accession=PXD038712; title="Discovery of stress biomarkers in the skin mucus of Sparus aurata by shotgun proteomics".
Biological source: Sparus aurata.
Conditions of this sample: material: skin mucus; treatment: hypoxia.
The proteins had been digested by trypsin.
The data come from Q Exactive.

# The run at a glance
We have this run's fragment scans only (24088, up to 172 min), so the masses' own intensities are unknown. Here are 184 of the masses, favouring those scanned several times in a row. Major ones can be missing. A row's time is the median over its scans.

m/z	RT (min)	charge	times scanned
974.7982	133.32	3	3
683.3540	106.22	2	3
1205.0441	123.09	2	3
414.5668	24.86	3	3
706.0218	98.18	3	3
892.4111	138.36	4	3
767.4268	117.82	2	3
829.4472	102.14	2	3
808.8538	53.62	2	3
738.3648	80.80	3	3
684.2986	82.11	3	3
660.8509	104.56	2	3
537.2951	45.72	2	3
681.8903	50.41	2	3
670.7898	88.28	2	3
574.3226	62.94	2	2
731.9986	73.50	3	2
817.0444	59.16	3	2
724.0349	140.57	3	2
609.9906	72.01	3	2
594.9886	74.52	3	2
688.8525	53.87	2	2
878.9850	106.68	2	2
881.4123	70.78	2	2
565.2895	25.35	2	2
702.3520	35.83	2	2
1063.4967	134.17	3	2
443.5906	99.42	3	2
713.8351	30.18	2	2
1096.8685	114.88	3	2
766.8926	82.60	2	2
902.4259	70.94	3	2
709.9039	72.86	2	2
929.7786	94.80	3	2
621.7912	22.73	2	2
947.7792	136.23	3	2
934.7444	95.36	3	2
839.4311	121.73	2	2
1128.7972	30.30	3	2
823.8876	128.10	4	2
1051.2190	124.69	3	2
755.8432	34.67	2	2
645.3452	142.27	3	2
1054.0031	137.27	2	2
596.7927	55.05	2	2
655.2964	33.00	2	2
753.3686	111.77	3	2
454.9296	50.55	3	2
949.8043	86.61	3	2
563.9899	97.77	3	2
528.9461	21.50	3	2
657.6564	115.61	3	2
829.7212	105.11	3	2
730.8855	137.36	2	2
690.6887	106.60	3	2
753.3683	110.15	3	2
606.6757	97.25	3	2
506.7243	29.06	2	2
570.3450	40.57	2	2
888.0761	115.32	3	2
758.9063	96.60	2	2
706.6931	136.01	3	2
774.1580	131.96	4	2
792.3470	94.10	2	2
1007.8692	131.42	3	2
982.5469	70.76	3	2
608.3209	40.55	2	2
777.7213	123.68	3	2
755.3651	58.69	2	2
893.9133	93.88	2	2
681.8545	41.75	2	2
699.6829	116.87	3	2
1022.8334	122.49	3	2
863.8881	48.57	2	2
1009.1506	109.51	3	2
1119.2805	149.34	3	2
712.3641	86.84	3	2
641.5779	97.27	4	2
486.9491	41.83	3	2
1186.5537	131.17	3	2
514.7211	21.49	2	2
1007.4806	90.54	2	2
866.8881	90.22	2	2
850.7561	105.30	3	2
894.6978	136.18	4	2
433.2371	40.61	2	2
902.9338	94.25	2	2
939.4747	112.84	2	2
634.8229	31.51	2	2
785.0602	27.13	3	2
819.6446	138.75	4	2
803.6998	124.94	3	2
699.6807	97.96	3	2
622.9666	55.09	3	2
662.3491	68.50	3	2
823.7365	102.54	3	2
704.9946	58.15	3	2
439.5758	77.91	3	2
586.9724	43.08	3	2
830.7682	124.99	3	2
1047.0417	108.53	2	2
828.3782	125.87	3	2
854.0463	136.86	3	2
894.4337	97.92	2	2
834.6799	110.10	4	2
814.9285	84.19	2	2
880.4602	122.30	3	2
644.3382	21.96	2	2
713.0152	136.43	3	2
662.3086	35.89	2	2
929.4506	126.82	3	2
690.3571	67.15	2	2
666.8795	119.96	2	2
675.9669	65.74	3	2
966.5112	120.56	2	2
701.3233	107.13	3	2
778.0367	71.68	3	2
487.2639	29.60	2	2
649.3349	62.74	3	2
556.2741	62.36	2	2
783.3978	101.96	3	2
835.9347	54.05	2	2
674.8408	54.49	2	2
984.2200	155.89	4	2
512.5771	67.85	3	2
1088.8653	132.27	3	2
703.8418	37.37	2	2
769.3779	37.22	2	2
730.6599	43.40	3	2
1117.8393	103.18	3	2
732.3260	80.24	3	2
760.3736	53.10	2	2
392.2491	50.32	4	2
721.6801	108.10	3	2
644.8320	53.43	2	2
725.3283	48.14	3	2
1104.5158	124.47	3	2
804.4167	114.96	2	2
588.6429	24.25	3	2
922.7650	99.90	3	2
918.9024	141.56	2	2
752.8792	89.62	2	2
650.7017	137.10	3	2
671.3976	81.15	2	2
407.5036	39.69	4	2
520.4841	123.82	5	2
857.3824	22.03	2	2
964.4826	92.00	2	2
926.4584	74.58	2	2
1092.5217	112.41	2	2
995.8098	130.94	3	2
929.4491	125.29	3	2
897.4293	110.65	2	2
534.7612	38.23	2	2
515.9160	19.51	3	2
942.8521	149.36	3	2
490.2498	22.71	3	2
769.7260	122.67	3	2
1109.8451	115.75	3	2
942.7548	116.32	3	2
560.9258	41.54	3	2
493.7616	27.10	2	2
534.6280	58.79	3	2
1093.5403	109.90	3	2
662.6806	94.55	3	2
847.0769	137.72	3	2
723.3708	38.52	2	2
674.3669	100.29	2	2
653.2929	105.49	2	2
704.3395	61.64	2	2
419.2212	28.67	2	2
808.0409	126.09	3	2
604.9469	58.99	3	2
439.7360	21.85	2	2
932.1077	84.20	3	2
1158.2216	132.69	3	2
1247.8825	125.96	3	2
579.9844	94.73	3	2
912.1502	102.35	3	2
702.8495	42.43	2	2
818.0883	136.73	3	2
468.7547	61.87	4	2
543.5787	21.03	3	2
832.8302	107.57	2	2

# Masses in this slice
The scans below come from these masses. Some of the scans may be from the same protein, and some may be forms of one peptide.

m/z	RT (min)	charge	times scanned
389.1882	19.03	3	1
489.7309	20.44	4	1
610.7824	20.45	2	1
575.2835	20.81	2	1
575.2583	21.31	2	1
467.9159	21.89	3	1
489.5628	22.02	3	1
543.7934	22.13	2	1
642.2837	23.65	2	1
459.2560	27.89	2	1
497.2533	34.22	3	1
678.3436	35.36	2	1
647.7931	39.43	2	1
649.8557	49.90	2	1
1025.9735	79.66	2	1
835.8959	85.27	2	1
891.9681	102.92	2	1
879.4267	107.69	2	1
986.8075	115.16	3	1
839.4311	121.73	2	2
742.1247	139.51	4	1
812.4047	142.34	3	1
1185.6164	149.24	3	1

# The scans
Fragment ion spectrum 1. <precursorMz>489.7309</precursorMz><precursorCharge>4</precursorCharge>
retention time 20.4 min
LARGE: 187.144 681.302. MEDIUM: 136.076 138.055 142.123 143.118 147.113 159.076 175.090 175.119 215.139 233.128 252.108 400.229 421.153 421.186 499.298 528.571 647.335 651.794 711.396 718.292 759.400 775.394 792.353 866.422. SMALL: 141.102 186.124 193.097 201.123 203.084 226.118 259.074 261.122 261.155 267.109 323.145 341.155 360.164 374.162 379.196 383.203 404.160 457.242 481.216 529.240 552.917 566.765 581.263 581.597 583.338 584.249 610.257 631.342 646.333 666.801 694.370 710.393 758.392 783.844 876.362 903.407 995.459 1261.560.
Peptide call: TLSAGGHAEHEGKPYC(cam)NK (high, 99%)
From: LIM zinc-binding domain-containing protein (crip1, A0A671YX93)
Peak labels:
136.08 → Y immonium
147.11 → y1
159.08 → internal-SA
186.12 → internal-GK
187.14 → a2
201.12 → internal-LS
215.14 → b2
233.13 → internal-PY-CO
252.11 → internal-GGH
261.12 → internal-PY
261.16 → y2
267.11 → internal-EH
323.15 → internal-AGGH
341.16 → y5 2+
404.16 → y3-NH3
421.15 → internal-PYC(cam)
421.19 → y3
528.57 → y14 3+
566.77 → y9 2+
581.26 → y16 3+
581.60 → y16 3+ 13C
584.25 → y4
666.80 → y11 2+
681.30 → y5
783.84 → y14-NH3 2+
792.35 → y14 2+
866.42 → y7
995.46 → y8
1261.56 → y10

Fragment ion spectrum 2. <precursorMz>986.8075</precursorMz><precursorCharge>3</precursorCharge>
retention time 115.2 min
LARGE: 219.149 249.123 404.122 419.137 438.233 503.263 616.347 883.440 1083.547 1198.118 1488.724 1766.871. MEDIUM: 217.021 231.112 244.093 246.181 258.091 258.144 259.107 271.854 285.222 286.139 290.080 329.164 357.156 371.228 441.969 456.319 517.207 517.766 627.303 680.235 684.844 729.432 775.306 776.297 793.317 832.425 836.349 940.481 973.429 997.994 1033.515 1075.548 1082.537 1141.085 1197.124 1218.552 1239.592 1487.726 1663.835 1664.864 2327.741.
Peptide call: EFC(cam)ENLPEDSREQIIMTHILPC(cam)VK (fairly high, 90%)
From: Protein phosphatase 2, regulatory subunit A, beta b (PPP2R1B, A0A671WJ40)
Peak labels:
246.18 → y2
249.12 → a2
259.11 → b2-H2O
357.16 → internal-PC(cam)V
404.12 → internal-C(cam)EN
419.14 → b3-H2O
503.26 → y4
517.21 → internal-C(cam)ENL
616.35 → y5
680.24 → b5
729.43 → y6
775.31 → b6-H2O
776.30 → b6-NH3
793.32 → b6
1083.55 → y18 2+
1197.12 → y20 2+

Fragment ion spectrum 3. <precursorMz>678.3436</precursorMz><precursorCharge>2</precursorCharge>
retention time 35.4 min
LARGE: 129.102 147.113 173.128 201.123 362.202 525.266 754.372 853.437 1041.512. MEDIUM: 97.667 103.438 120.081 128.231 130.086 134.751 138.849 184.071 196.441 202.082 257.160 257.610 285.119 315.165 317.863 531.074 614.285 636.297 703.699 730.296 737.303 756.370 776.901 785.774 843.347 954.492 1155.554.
Peptide call: SLNSTVTQYSQK (high, 99%)
From: Tropomyosin 1 (TPM1, A0A671XSG1)
Peak labels:
129.10 → y1-H2O
130.09 → y1-NH3
147.11 → y1
173.13 → a2
184.07 → internal-NS-H2O
201.12 → b2
202.08 → internal-NS
257.16 → y2-H2O
315.17 → b3
362.20 → y3
525.27 → y4
636.30 → y5-NH3
754.37 → y6
853.44 → y7
954.49 → y8
1041.51 → y9
1155.55 → y10

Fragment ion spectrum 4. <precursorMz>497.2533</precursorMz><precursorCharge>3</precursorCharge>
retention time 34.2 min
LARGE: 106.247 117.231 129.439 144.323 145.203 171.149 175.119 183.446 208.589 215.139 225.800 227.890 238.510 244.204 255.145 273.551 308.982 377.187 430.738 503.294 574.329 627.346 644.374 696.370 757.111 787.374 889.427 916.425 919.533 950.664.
Peptide call: LRIEDC(cam)EAGTVAR (fairly high, 90%)
From: Plectin b (LOC115567390, A0A671WSJ2)
Peak labels:
175.12 → y1
503.29 → y5
574.33 → y6
627.35 → b5
787.37 → b6
916.43 → b7

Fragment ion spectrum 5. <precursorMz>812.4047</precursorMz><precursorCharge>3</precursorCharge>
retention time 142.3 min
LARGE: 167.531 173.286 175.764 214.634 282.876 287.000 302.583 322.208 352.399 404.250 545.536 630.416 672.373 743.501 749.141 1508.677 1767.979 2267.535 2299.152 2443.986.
Peptide call: NYSEELELDPNC(cam)DILLLSAVK (low, 60%)
From: Interferon-induced protein 44-like (LOC115591089, A0A671V4W5), if the peptide is right
Peak labels:
404.25 → y4
630.42 → y6
743.50 → y7

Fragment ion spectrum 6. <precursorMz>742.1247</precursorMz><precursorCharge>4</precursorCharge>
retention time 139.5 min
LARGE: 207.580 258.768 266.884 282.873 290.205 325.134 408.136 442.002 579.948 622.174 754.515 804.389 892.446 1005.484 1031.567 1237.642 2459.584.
Peptide call: STTTTRLEDLLQDAVEEREQLNEFK (low, 60%)
From: Plectin b (LOC115567390, A0A671WSJ2), if the peptide is right
Peak labels:
1005.48 → b9
1237.64 → y20 2+

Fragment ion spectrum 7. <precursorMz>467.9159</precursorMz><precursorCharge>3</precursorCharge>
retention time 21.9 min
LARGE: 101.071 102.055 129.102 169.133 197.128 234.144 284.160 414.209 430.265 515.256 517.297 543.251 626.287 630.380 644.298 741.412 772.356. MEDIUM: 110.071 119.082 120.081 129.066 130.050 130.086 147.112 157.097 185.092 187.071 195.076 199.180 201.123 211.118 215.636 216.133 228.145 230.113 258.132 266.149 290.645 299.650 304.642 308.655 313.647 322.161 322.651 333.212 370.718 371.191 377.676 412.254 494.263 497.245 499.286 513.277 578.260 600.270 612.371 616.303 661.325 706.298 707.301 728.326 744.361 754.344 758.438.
Peptide call: ARADETQLSPVSK (high, 99%)
From: Plectin b (LOC115567390, A0A671WSJ2)
Peak labels:
101.07 → Q immonium
102.06 → E immonium
129.10 → y1-H2O
130.09 → y1-NH3
147.11 → y1
157.10 → internal-SP-CO
169.13 → internal-PV-CO
185.09 → internal-SP
187.07 → internal-AD
197.13 → internal-PV
201.12 → internal-LS
211.12 → b2-NH3
215.64 → y4 2+
216.13 → y2-H2O
228.15 → b2
230.11 → internal-TQ
234.14 → y2
266.15 → internal-SPV-H2O
284.16 → internal-SPV
313.65 → b6-H2O 2+
322.65 → b6 2+
333.21 → y3
370.72 → y7-H2O 2+
371.19 → internal-SPVS
377.68 → b7-H2O 2+
412.25 → y4-H2O
414.21 → b4
430.27 → y4
499.29 → y5-H2O
515.26 → a5
517.30 → y5
543.25 → b5
612.37 → y6-H2O
616.30 → a6
626.29 → b6-H2O
630.38 → y6
644.30 → b6
741.41 → y7-NH3
744.36 → a7
754.34 → b7-H2O
758.44 → y7
772.36 → b7

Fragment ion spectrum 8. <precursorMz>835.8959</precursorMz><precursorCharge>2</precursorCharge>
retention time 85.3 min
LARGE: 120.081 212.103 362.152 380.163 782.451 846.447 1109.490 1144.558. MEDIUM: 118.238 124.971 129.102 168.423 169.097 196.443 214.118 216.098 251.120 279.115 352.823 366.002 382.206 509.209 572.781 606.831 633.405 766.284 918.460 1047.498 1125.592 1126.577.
Peptide call: MFTFPEETQTANVR (fairly high, 90%)
From: Pentraxin (PTX) domain-containing protein (LOC115566832, A0A671TR26)
Peak labels:
120.08 → F immonium
214.12 → internal-NV
251.12 → a2
279.12 → b2
362.15 → b3-H2O
380.16 → b3
572.78 → y10 2+
918.46 → y8
1047.50 → y9
1144.56 → y10

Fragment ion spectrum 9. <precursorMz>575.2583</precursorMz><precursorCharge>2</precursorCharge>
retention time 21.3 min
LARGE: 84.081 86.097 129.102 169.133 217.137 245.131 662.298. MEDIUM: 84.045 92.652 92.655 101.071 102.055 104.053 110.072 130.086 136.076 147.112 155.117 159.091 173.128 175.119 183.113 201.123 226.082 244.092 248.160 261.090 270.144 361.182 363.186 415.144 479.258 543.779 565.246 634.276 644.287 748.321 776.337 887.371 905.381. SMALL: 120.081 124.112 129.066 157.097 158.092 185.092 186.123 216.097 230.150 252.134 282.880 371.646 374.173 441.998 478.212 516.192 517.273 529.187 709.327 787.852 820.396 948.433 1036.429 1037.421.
Peptide call: IMENPSDDTK (high, 99%)
From: Plectin b (LOC115567390, A0A671WSJ2)
Peak labels:
84.05 → E-H2O immonium
84.08 → K-NH3 immonium
86.10 → L/I immonium
102.06 → E immonium
104.05 → M immonium
129.10 → y1-H2O
130.09 → y1-NH3
147.11 → y1
157.10 → internal-PS-CO
185.09 → internal-PS
216.10 → internal-EN-CO
217.14 → a2
226.08 → internal-EN-H2O
230.15 → y2-H2O
244.09 → internal-EN
245.13 → b2
248.16 → y2
261.09 → internal-ME
363.19 → y3
374.17 → b3
415.14 → internal-PSDD
478.21 → y4
516.19 → internal-PSDDT
565.25 → y5
644.29 → y6-H2O
662.30 → y6
776.34 → y7
887.37 → y8-H2O
905.38 → y8
1036.43 → y9

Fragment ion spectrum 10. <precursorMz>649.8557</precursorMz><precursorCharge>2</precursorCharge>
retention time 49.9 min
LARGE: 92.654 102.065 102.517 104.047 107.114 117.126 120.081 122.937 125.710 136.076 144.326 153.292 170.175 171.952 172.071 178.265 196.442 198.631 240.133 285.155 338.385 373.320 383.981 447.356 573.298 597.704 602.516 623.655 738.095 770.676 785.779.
Peptide call: NGIAGVLTPSNQK (fairly high, 90%)
From: Plectin b (LOC115567390, A0A671WSJ2)
Peak labels:
172.07 → b2
285.16 → b3
573.30 → y5

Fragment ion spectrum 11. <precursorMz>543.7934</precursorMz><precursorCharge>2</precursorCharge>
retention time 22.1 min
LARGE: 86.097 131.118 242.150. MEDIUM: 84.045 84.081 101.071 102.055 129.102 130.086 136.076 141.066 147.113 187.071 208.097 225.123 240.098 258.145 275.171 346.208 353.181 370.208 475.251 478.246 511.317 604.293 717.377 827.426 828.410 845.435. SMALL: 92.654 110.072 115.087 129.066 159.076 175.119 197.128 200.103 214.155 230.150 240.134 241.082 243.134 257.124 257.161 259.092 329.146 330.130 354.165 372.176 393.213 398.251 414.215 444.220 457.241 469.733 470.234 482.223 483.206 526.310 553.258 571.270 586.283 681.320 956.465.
Peptide call: LQQLEEAQK (high, 99%)
From: Plectin b (LOC115567390, A0A671WSJ2)
Peak labels:
84.05 → E-H2O immonium
84.08 → K-NH3 immonium
86.10 → L/I immonium
101.07 → Q immonium
102.06 → E immonium
129.10 → y1-H2O
130.09 → y1-NH3
147.11 → y1
200.10 → internal-AQ
214.16 → a2
225.12 → b2-NH3
241.08 → internal-EE-H2O
242.15 → b2
243.13 → internal-LE
257.12 → internal-QQ
257.16 → y2-H2O
258.15 → y2-NH3
259.09 → internal-EE
275.17 → y2
329.15 → internal-EAQ
330.13 → internal-EEA
346.21 → y3
353.18 → b3-NH3
354.17 → internal-LEE-H2O
370.21 → b3
372.18 → internal-LEE
414.22 → y7-H2O 2+
457.24 → y4-H2O
475.25 → y4
478.25 → y8-H2O 2+
586.28 → y5-H2O
604.29 → y5
717.38 → y6
827.43 → y7-H2O
828.41 → y7-NH3
845.44 → y7
956.47 → y8-NH3

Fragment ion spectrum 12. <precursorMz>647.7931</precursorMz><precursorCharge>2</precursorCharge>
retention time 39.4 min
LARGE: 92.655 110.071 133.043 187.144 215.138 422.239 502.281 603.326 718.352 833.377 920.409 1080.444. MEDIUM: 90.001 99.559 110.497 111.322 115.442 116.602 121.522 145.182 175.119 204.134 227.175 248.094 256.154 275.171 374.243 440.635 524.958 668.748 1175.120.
Peptide call: TLC(cam)SDDTPMVR (high, 99%)
From: Protein phosphatase 2, regulatory subunit A, beta b (PPP2R1B, A0A671WJ40)
Peak labels:
133.04 → C(cam) immonium
175.12 → y1
187.14 → a2
215.14 → b2
502.28 → y4
603.33 → y5
718.35 → y6
833.38 → y7
920.41 → y8
1080.44 → y9

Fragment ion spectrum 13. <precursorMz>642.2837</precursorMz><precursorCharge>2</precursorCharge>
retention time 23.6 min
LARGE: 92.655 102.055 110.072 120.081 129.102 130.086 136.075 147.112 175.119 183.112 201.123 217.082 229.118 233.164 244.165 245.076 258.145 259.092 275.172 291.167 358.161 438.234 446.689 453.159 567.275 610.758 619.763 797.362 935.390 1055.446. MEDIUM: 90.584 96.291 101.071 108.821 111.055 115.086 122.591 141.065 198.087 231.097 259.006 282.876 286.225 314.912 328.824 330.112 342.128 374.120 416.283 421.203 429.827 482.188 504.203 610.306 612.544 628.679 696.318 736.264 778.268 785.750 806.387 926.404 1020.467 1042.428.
Peptide call: LDEETEEYQK (high, 99%)
From: Plectin b (LOC115567390, A0A671WSJ2)
Peak labels:
101.07 → Q immonium
102.06 → E immonium
129.10 → y1-H2O
130.09 → y1-NH3
136.08 → Y immonium
147.11 → y1
201.12 → a2
229.12 → b2
258.15 → y2-NH3
275.17 → y2
358.16 → b3
374.12 → internal-DEE
421.20 → y3-NH3
438.23 → y3
567.28 → y4
696.32 → y5
797.36 → y6
926.40 → y7
1055.45 → y8

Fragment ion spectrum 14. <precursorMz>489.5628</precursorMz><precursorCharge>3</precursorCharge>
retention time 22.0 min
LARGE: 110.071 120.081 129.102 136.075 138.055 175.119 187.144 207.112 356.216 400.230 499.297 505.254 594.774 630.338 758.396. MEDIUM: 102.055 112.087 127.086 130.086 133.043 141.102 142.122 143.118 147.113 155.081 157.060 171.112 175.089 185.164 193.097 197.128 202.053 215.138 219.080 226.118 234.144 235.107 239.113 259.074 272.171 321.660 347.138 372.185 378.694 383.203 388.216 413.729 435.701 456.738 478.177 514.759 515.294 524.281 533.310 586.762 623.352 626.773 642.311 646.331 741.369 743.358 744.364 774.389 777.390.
Peptide call: TLC(cam)SDDTPM(ox)VRR (fairly high, 90%)
From: Protein phosphatase 2, regulatory subunit A, beta b (PPP2R1B, A0A671WJ40)
Peak labels:
112.09 → R-NH3 immonium
133.04 → C(cam) immonium
175.12 → y1
187.14 → a2
197.13 → b2-H2O
215.14 → b2
356.22 → y6-CH4SO 2+
388.22 → y6 2+
594.77 → y10-CH4SO 2+
626.77 → y10 2+
758.40 → y6-NH3

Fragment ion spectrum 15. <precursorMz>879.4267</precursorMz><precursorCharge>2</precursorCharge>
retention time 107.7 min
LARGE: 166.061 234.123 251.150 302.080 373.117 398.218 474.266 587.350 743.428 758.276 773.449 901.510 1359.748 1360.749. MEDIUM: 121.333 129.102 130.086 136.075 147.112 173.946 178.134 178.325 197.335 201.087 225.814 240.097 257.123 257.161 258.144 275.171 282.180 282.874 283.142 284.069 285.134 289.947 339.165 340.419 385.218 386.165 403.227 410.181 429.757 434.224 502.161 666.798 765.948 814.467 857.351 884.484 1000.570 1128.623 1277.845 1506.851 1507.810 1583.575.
Peptide call: C(pyrocam)SAAEQQVQSVLAQQK (medium, 70%)
From: Plectin b (LOC115567390, A0A671WSJ2), if the peptide is right
Peak labels:
129.10 → y1-H2O
130.09 → y1-NH3
147.11 → y1
257.16 → y2-H2O
258.14 → y2-NH3
275.17 → y2
284.07 → b3-H2O
302.08 → b3
373.12 → b4
385.22 → y3-H2O
386.17 → internal-EQQ
403.23 → y3
474.27 → y4
502.16 → b5
587.35 → y5
758.28 → b7
773.45 → y7
857.35 → b8
884.48 → y8-NH3
901.51 → y8
1000.57 → y9

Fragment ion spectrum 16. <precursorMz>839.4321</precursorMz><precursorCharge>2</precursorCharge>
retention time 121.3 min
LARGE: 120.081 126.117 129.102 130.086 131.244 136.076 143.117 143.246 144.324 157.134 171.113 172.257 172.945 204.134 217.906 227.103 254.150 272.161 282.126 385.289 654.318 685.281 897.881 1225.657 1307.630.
Peptide call: none found

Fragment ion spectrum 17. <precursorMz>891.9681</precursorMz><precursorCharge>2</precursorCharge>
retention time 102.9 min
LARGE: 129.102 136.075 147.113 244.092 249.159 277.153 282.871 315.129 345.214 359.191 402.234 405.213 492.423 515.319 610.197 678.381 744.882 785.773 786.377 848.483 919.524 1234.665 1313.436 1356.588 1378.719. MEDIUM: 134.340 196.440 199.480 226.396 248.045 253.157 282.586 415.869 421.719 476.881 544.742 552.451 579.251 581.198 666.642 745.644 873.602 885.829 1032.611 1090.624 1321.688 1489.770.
Peptide call: YLQGSDSIAGIYLGPTK (high, 99%)
From: Plectin b (LOC115567390, A0A671WSJ2)
Peak labels:
129.10 → y1-H2O
136.08 → Y immonium
147.11 → y1
249.16 → a2
277.15 → b2
345.21 → y3
402.23 → y4
405.21 → b3
515.32 → y5
678.38 → y6
744.88 → y15-H2O 2+
848.48 → y8
919.52 → y9
1032.61 → y10
1234.67 → y12
1321.69 → y13
1378.72 → y14

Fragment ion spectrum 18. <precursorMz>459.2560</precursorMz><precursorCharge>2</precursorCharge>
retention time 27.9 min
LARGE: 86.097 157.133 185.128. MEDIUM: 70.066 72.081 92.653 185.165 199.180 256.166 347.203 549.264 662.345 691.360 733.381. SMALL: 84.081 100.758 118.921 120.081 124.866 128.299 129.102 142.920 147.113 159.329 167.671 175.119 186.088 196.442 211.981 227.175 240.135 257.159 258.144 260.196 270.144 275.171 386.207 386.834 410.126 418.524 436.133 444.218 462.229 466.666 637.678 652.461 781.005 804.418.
Peptide call: LAAISDATR (high, 99%)
From: Plectin b (LOC115567390, A0A671WSJ2)
Peak labels:
86.10 → L/I immonium
157.13 → a2
175.12 → y1
185.13 → b2
256.17 → b3
347.20 → y3
444.22 → y4-H2O
462.23 → y4
549.26 → y5
662.35 → y6
733.38 → y7
804.42 → y8

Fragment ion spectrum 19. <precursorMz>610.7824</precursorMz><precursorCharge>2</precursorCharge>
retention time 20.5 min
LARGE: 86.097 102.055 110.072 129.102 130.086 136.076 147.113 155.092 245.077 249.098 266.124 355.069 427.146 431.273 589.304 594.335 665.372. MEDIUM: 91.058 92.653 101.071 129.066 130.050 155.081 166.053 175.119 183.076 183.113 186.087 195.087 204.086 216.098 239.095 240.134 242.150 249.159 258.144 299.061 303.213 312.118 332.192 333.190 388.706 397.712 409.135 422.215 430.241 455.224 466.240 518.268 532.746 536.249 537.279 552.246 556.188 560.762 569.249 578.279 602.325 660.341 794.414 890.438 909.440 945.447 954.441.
Peptide call: (pyro)-QAEDEAYQRK (high, 99%)
From: Plectin b (LOC115567390, A0A671WSJ2)
Peak labels:
101.07 → Q immonium
102.06 → E immonium
129.10 → y1-H2O
130.09 → y1-NH3
136.08 → Y immonium
147.11 → y1
155.08 → a2
183.08 → b2
303.21 → y2
312.12 → b3
333.19 → y5 2+
388.71 → y6-H2O 2+
397.71 → y6 2+
409.14 → b4-H2O
427.15 → b4
431.27 → y3
455.22 → y7 2+
556.19 → b5
594.34 → y4
665.37 → y5
794.41 → y6
909.44 → y7

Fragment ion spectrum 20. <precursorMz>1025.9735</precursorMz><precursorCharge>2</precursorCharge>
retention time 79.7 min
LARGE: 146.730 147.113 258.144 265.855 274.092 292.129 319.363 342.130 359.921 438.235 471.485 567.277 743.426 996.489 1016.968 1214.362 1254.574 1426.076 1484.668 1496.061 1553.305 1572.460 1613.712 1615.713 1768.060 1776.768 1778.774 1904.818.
Compared with scan 13, the neutral mass is about 767.38 Da heavier. Recurring here: scan 13's y1, y3 and y4. Moved by the same mass: that scan's b2 to 996.49 (b8 here).
Peptide call: (pyro)-QLMQQRLDEETEEYQK (fairly high, 90%)
From: Plectin b (LOC115567390, A0A671WSJ2)
Peak labels:
147.11 → y1
258.14 → y2-NH3
292.13 → internal-YQ
438.24 → y3
567.28 → y4
996.49 → b8
1016.97 → prec-H2O 2+
1254.57 → b10
1484.67 → b12
1613.71 → b13
1776.77 → b14
1904.82 → b15

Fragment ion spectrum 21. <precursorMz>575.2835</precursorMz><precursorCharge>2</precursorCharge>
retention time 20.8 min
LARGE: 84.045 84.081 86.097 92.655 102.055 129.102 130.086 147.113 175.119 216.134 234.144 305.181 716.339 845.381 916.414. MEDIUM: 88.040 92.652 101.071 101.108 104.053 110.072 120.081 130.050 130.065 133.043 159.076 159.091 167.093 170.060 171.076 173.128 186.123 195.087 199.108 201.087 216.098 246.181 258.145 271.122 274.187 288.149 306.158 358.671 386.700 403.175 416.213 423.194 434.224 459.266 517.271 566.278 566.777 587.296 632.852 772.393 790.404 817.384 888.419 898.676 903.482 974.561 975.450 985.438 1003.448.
Peptide call: MRDLAEEASK (high, 99%)
From: Plectin b (LOC115567390, A0A671WSJ2)
Peak labels:
84.05 → E-H2O immonium
84.08 → K-NH3 immonium
86.10 → L/I immonium
88.04 → D immonium
101.11 → K immonium
102.06 → E immonium
104.05 → M immonium
129.10 → y1-H2O
130.09 → y1-NH3
147.11 → y1
159.08 → internal-AS
201.09 → internal-AE
216.13 → y2-H2O
234.14 → y2
271.12 → b2-NH3
288.15 → b2
305.18 → y3
358.67 → b6 2+
403.18 → b3
416.21 → y4-H2O
423.19 → b7 2+
434.22 → y4
566.28 → prec-H2O 2+
587.30 → b5
716.34 → b6
817.38 → a7
845.38 → b7
888.42 → a8
916.41 → b8
975.45 → a9
985.44 → b9-H2O
1003.45 → b9

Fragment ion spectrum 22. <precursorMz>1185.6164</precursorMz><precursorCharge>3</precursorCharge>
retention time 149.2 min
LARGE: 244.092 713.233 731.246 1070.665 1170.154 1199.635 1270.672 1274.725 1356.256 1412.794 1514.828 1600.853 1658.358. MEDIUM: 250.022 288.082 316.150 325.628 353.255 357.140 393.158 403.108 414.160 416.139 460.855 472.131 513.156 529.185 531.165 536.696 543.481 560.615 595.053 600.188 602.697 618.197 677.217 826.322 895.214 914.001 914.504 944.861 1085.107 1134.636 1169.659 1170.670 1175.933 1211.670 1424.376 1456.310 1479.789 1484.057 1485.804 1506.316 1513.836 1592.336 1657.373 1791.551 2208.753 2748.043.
Peptide call: (ac)-AGADGDDSLYPIAVLIDELRNEDVQLRLNSIK (fairly high, 90%)
From: Protein phosphatase 2, regulatory subunit A, beta b (PPP2R1B, A0A671WJ40)
Peak labels:
244.09 → internal-GAD
288.08 → internal-DGD
316.15 → internal-DSL
357.14 → b4
403.11 → internal-DGDD
414.16 → b5
529.19 → b6
713.23 → b8-H2O
731.25 → b8
826.32 → b9-H2O
914.00 → y15 2+
914.50 → y15 2+ 13C
1070.67 → y9
1169.66 → y20 2+
1170.15 → y20 2+ 13C
1274.73 → y22 2+
1356.26 → y23 2+
1412.79 → y24 2+
1456.31 → y25 2+
1513.84 → y26 2+
1657.37 → y29 2+

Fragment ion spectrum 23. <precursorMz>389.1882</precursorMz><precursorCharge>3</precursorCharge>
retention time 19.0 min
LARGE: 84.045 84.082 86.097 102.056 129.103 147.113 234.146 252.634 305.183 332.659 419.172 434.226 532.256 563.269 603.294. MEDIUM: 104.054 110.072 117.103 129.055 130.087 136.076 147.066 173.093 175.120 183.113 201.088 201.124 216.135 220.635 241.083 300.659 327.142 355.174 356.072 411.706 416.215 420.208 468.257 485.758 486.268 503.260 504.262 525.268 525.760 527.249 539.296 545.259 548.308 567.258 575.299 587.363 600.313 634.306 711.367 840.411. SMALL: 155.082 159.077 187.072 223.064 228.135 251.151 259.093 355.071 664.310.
Relative to scan 21, this peptide measures about 15.99 Da heavier. The peaks in common include that scan's y1, y2, y3 and y4. Shifted by that mass: that scan's b3 to 419.17, b5 to 603.29.
Peptide call: M(ox)RDLAEEASK (high, 99%)
From: Plectin b (LOC115567390, A0A671WSJ2)
Peak labels:
84.05 → E-H2O immonium
84.08 → K-NH3 immonium
86.10 → L/I immonium
102.06 → E immonium
104.05 → M immonium
129.10 → y1-H2O
130.09 → y1-NH3
147.11 → y1
159.08 → internal-AS
173.09 → internal-AE-CO
201.09 → internal-AE
216.14 → y2-H2O
234.15 → y2
241.08 → internal-EE-H2O
259.09 → internal-EE
305.18 → y3
355.17 → b3-CH4SO
416.22 → y4-H2O
419.17 → b3
434.23 → y4
468.26 → b4-CH4SO
504.26 → a4
532.26 → b4
539.30 → b5-CH4SO
545.26 → y5-H2O
563.27 → y5
575.30 → a5
603.29 → b5
634.31 → y6

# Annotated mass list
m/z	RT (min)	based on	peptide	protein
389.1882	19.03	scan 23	M(ox)RDLAEEASK	Plectin b (A0A671WSJ2)
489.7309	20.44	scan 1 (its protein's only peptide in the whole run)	TLSAGGHAEHEGKPYC(cam)NK	crip1 (rests on one peptide)
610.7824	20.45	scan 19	(pyro)-QAEDEAYQRK	Plectin b (A0A671WSJ2)
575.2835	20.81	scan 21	MRDLAEEASK	Plectin b (A0A671WSJ2)
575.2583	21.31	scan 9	IMENPSDDTK	Plectin b (A0A671WSJ2)
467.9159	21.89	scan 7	ARADETQLSPVSK	Plectin b (A0A671WSJ2)
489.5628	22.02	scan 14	TLC(cam)SDDTPM(ox)VRR	PPP2R1B
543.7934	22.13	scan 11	LQQLEEAQK	Plectin b (A0A671WSJ2)
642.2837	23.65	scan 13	LDEETEEYQK	Plectin b (A0A671WSJ2)
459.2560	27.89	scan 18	LAAISDATR	Plectin b (A0A671WSJ2)
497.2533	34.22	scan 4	LRIEDC(cam)EAGTVAR	Plectin b (A0A671WSJ2)
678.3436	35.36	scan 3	SLNSTVTQYSQK	TPM1
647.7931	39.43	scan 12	TLC(cam)SDDTPMVR	PPP2R1B
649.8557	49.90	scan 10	NGIAGVLTPSNQK	Plectin b (A0A671WSJ2)
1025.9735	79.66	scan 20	(pyro)-QLMQQRLDEETEEYQK	Plectin b (A0A671WSJ2)
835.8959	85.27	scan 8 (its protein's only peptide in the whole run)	MFTFPEETQTANVR	Pentraxin (PTX) domain-containing protein (A0A671TR26) (rests on one peptide)
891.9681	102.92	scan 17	YLQGSDSIAGIYLGPTK	Plectin b (A0A671WSJ2)
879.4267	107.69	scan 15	C(pyrocam)SAAEQQVQSVLAQQK (uncertain)	Plectin b (A0A671WSJ2), if the peptide is right
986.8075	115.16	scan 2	EFC(cam)ENLPEDSREQIIMTHILPC(cam)VK	PPP2R1B
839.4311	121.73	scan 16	no label	-
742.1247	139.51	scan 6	STTTTRLEDLLQDAVEEREQLNEFK (uncertain)	Plectin b (A0A671WSJ2), if the peptide is right
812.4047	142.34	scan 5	NYSEELELDPNC(cam)DILLLSAVK (uncertain)	Interferon-induced protein 44-like (A0A671V4W5), if the peptide is right
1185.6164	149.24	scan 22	(ac)-AGADGDDSLYPIAVLIDELRNEDVQLRLNSIK	PPP2R1B

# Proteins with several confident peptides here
- Scans 2, 12, 14 and 22: 4 peptides of Protein phosphatase 2, regulatory subunit A, beta b (PPP2R1B, A0A671WJ40). These scans cover residues 2-33, 172-183 and 308-331 of its 589 residues.
- Scans 4, 7, 9, 10, 11, 13, 17, 18, 19, 20, 21 and 23: 11 peptides of Plectin b (LOC115567390, A0A671WSJ2). These scans cover residues 610-622, 1048-1060, 1850-1859, 1893-1901, 1923-1932, 2396-2411, 2643-2651, 2742-2754, 2887-2896 and 3394-3410 of its 4581 residues. Scans 6 and 15 may belong here too.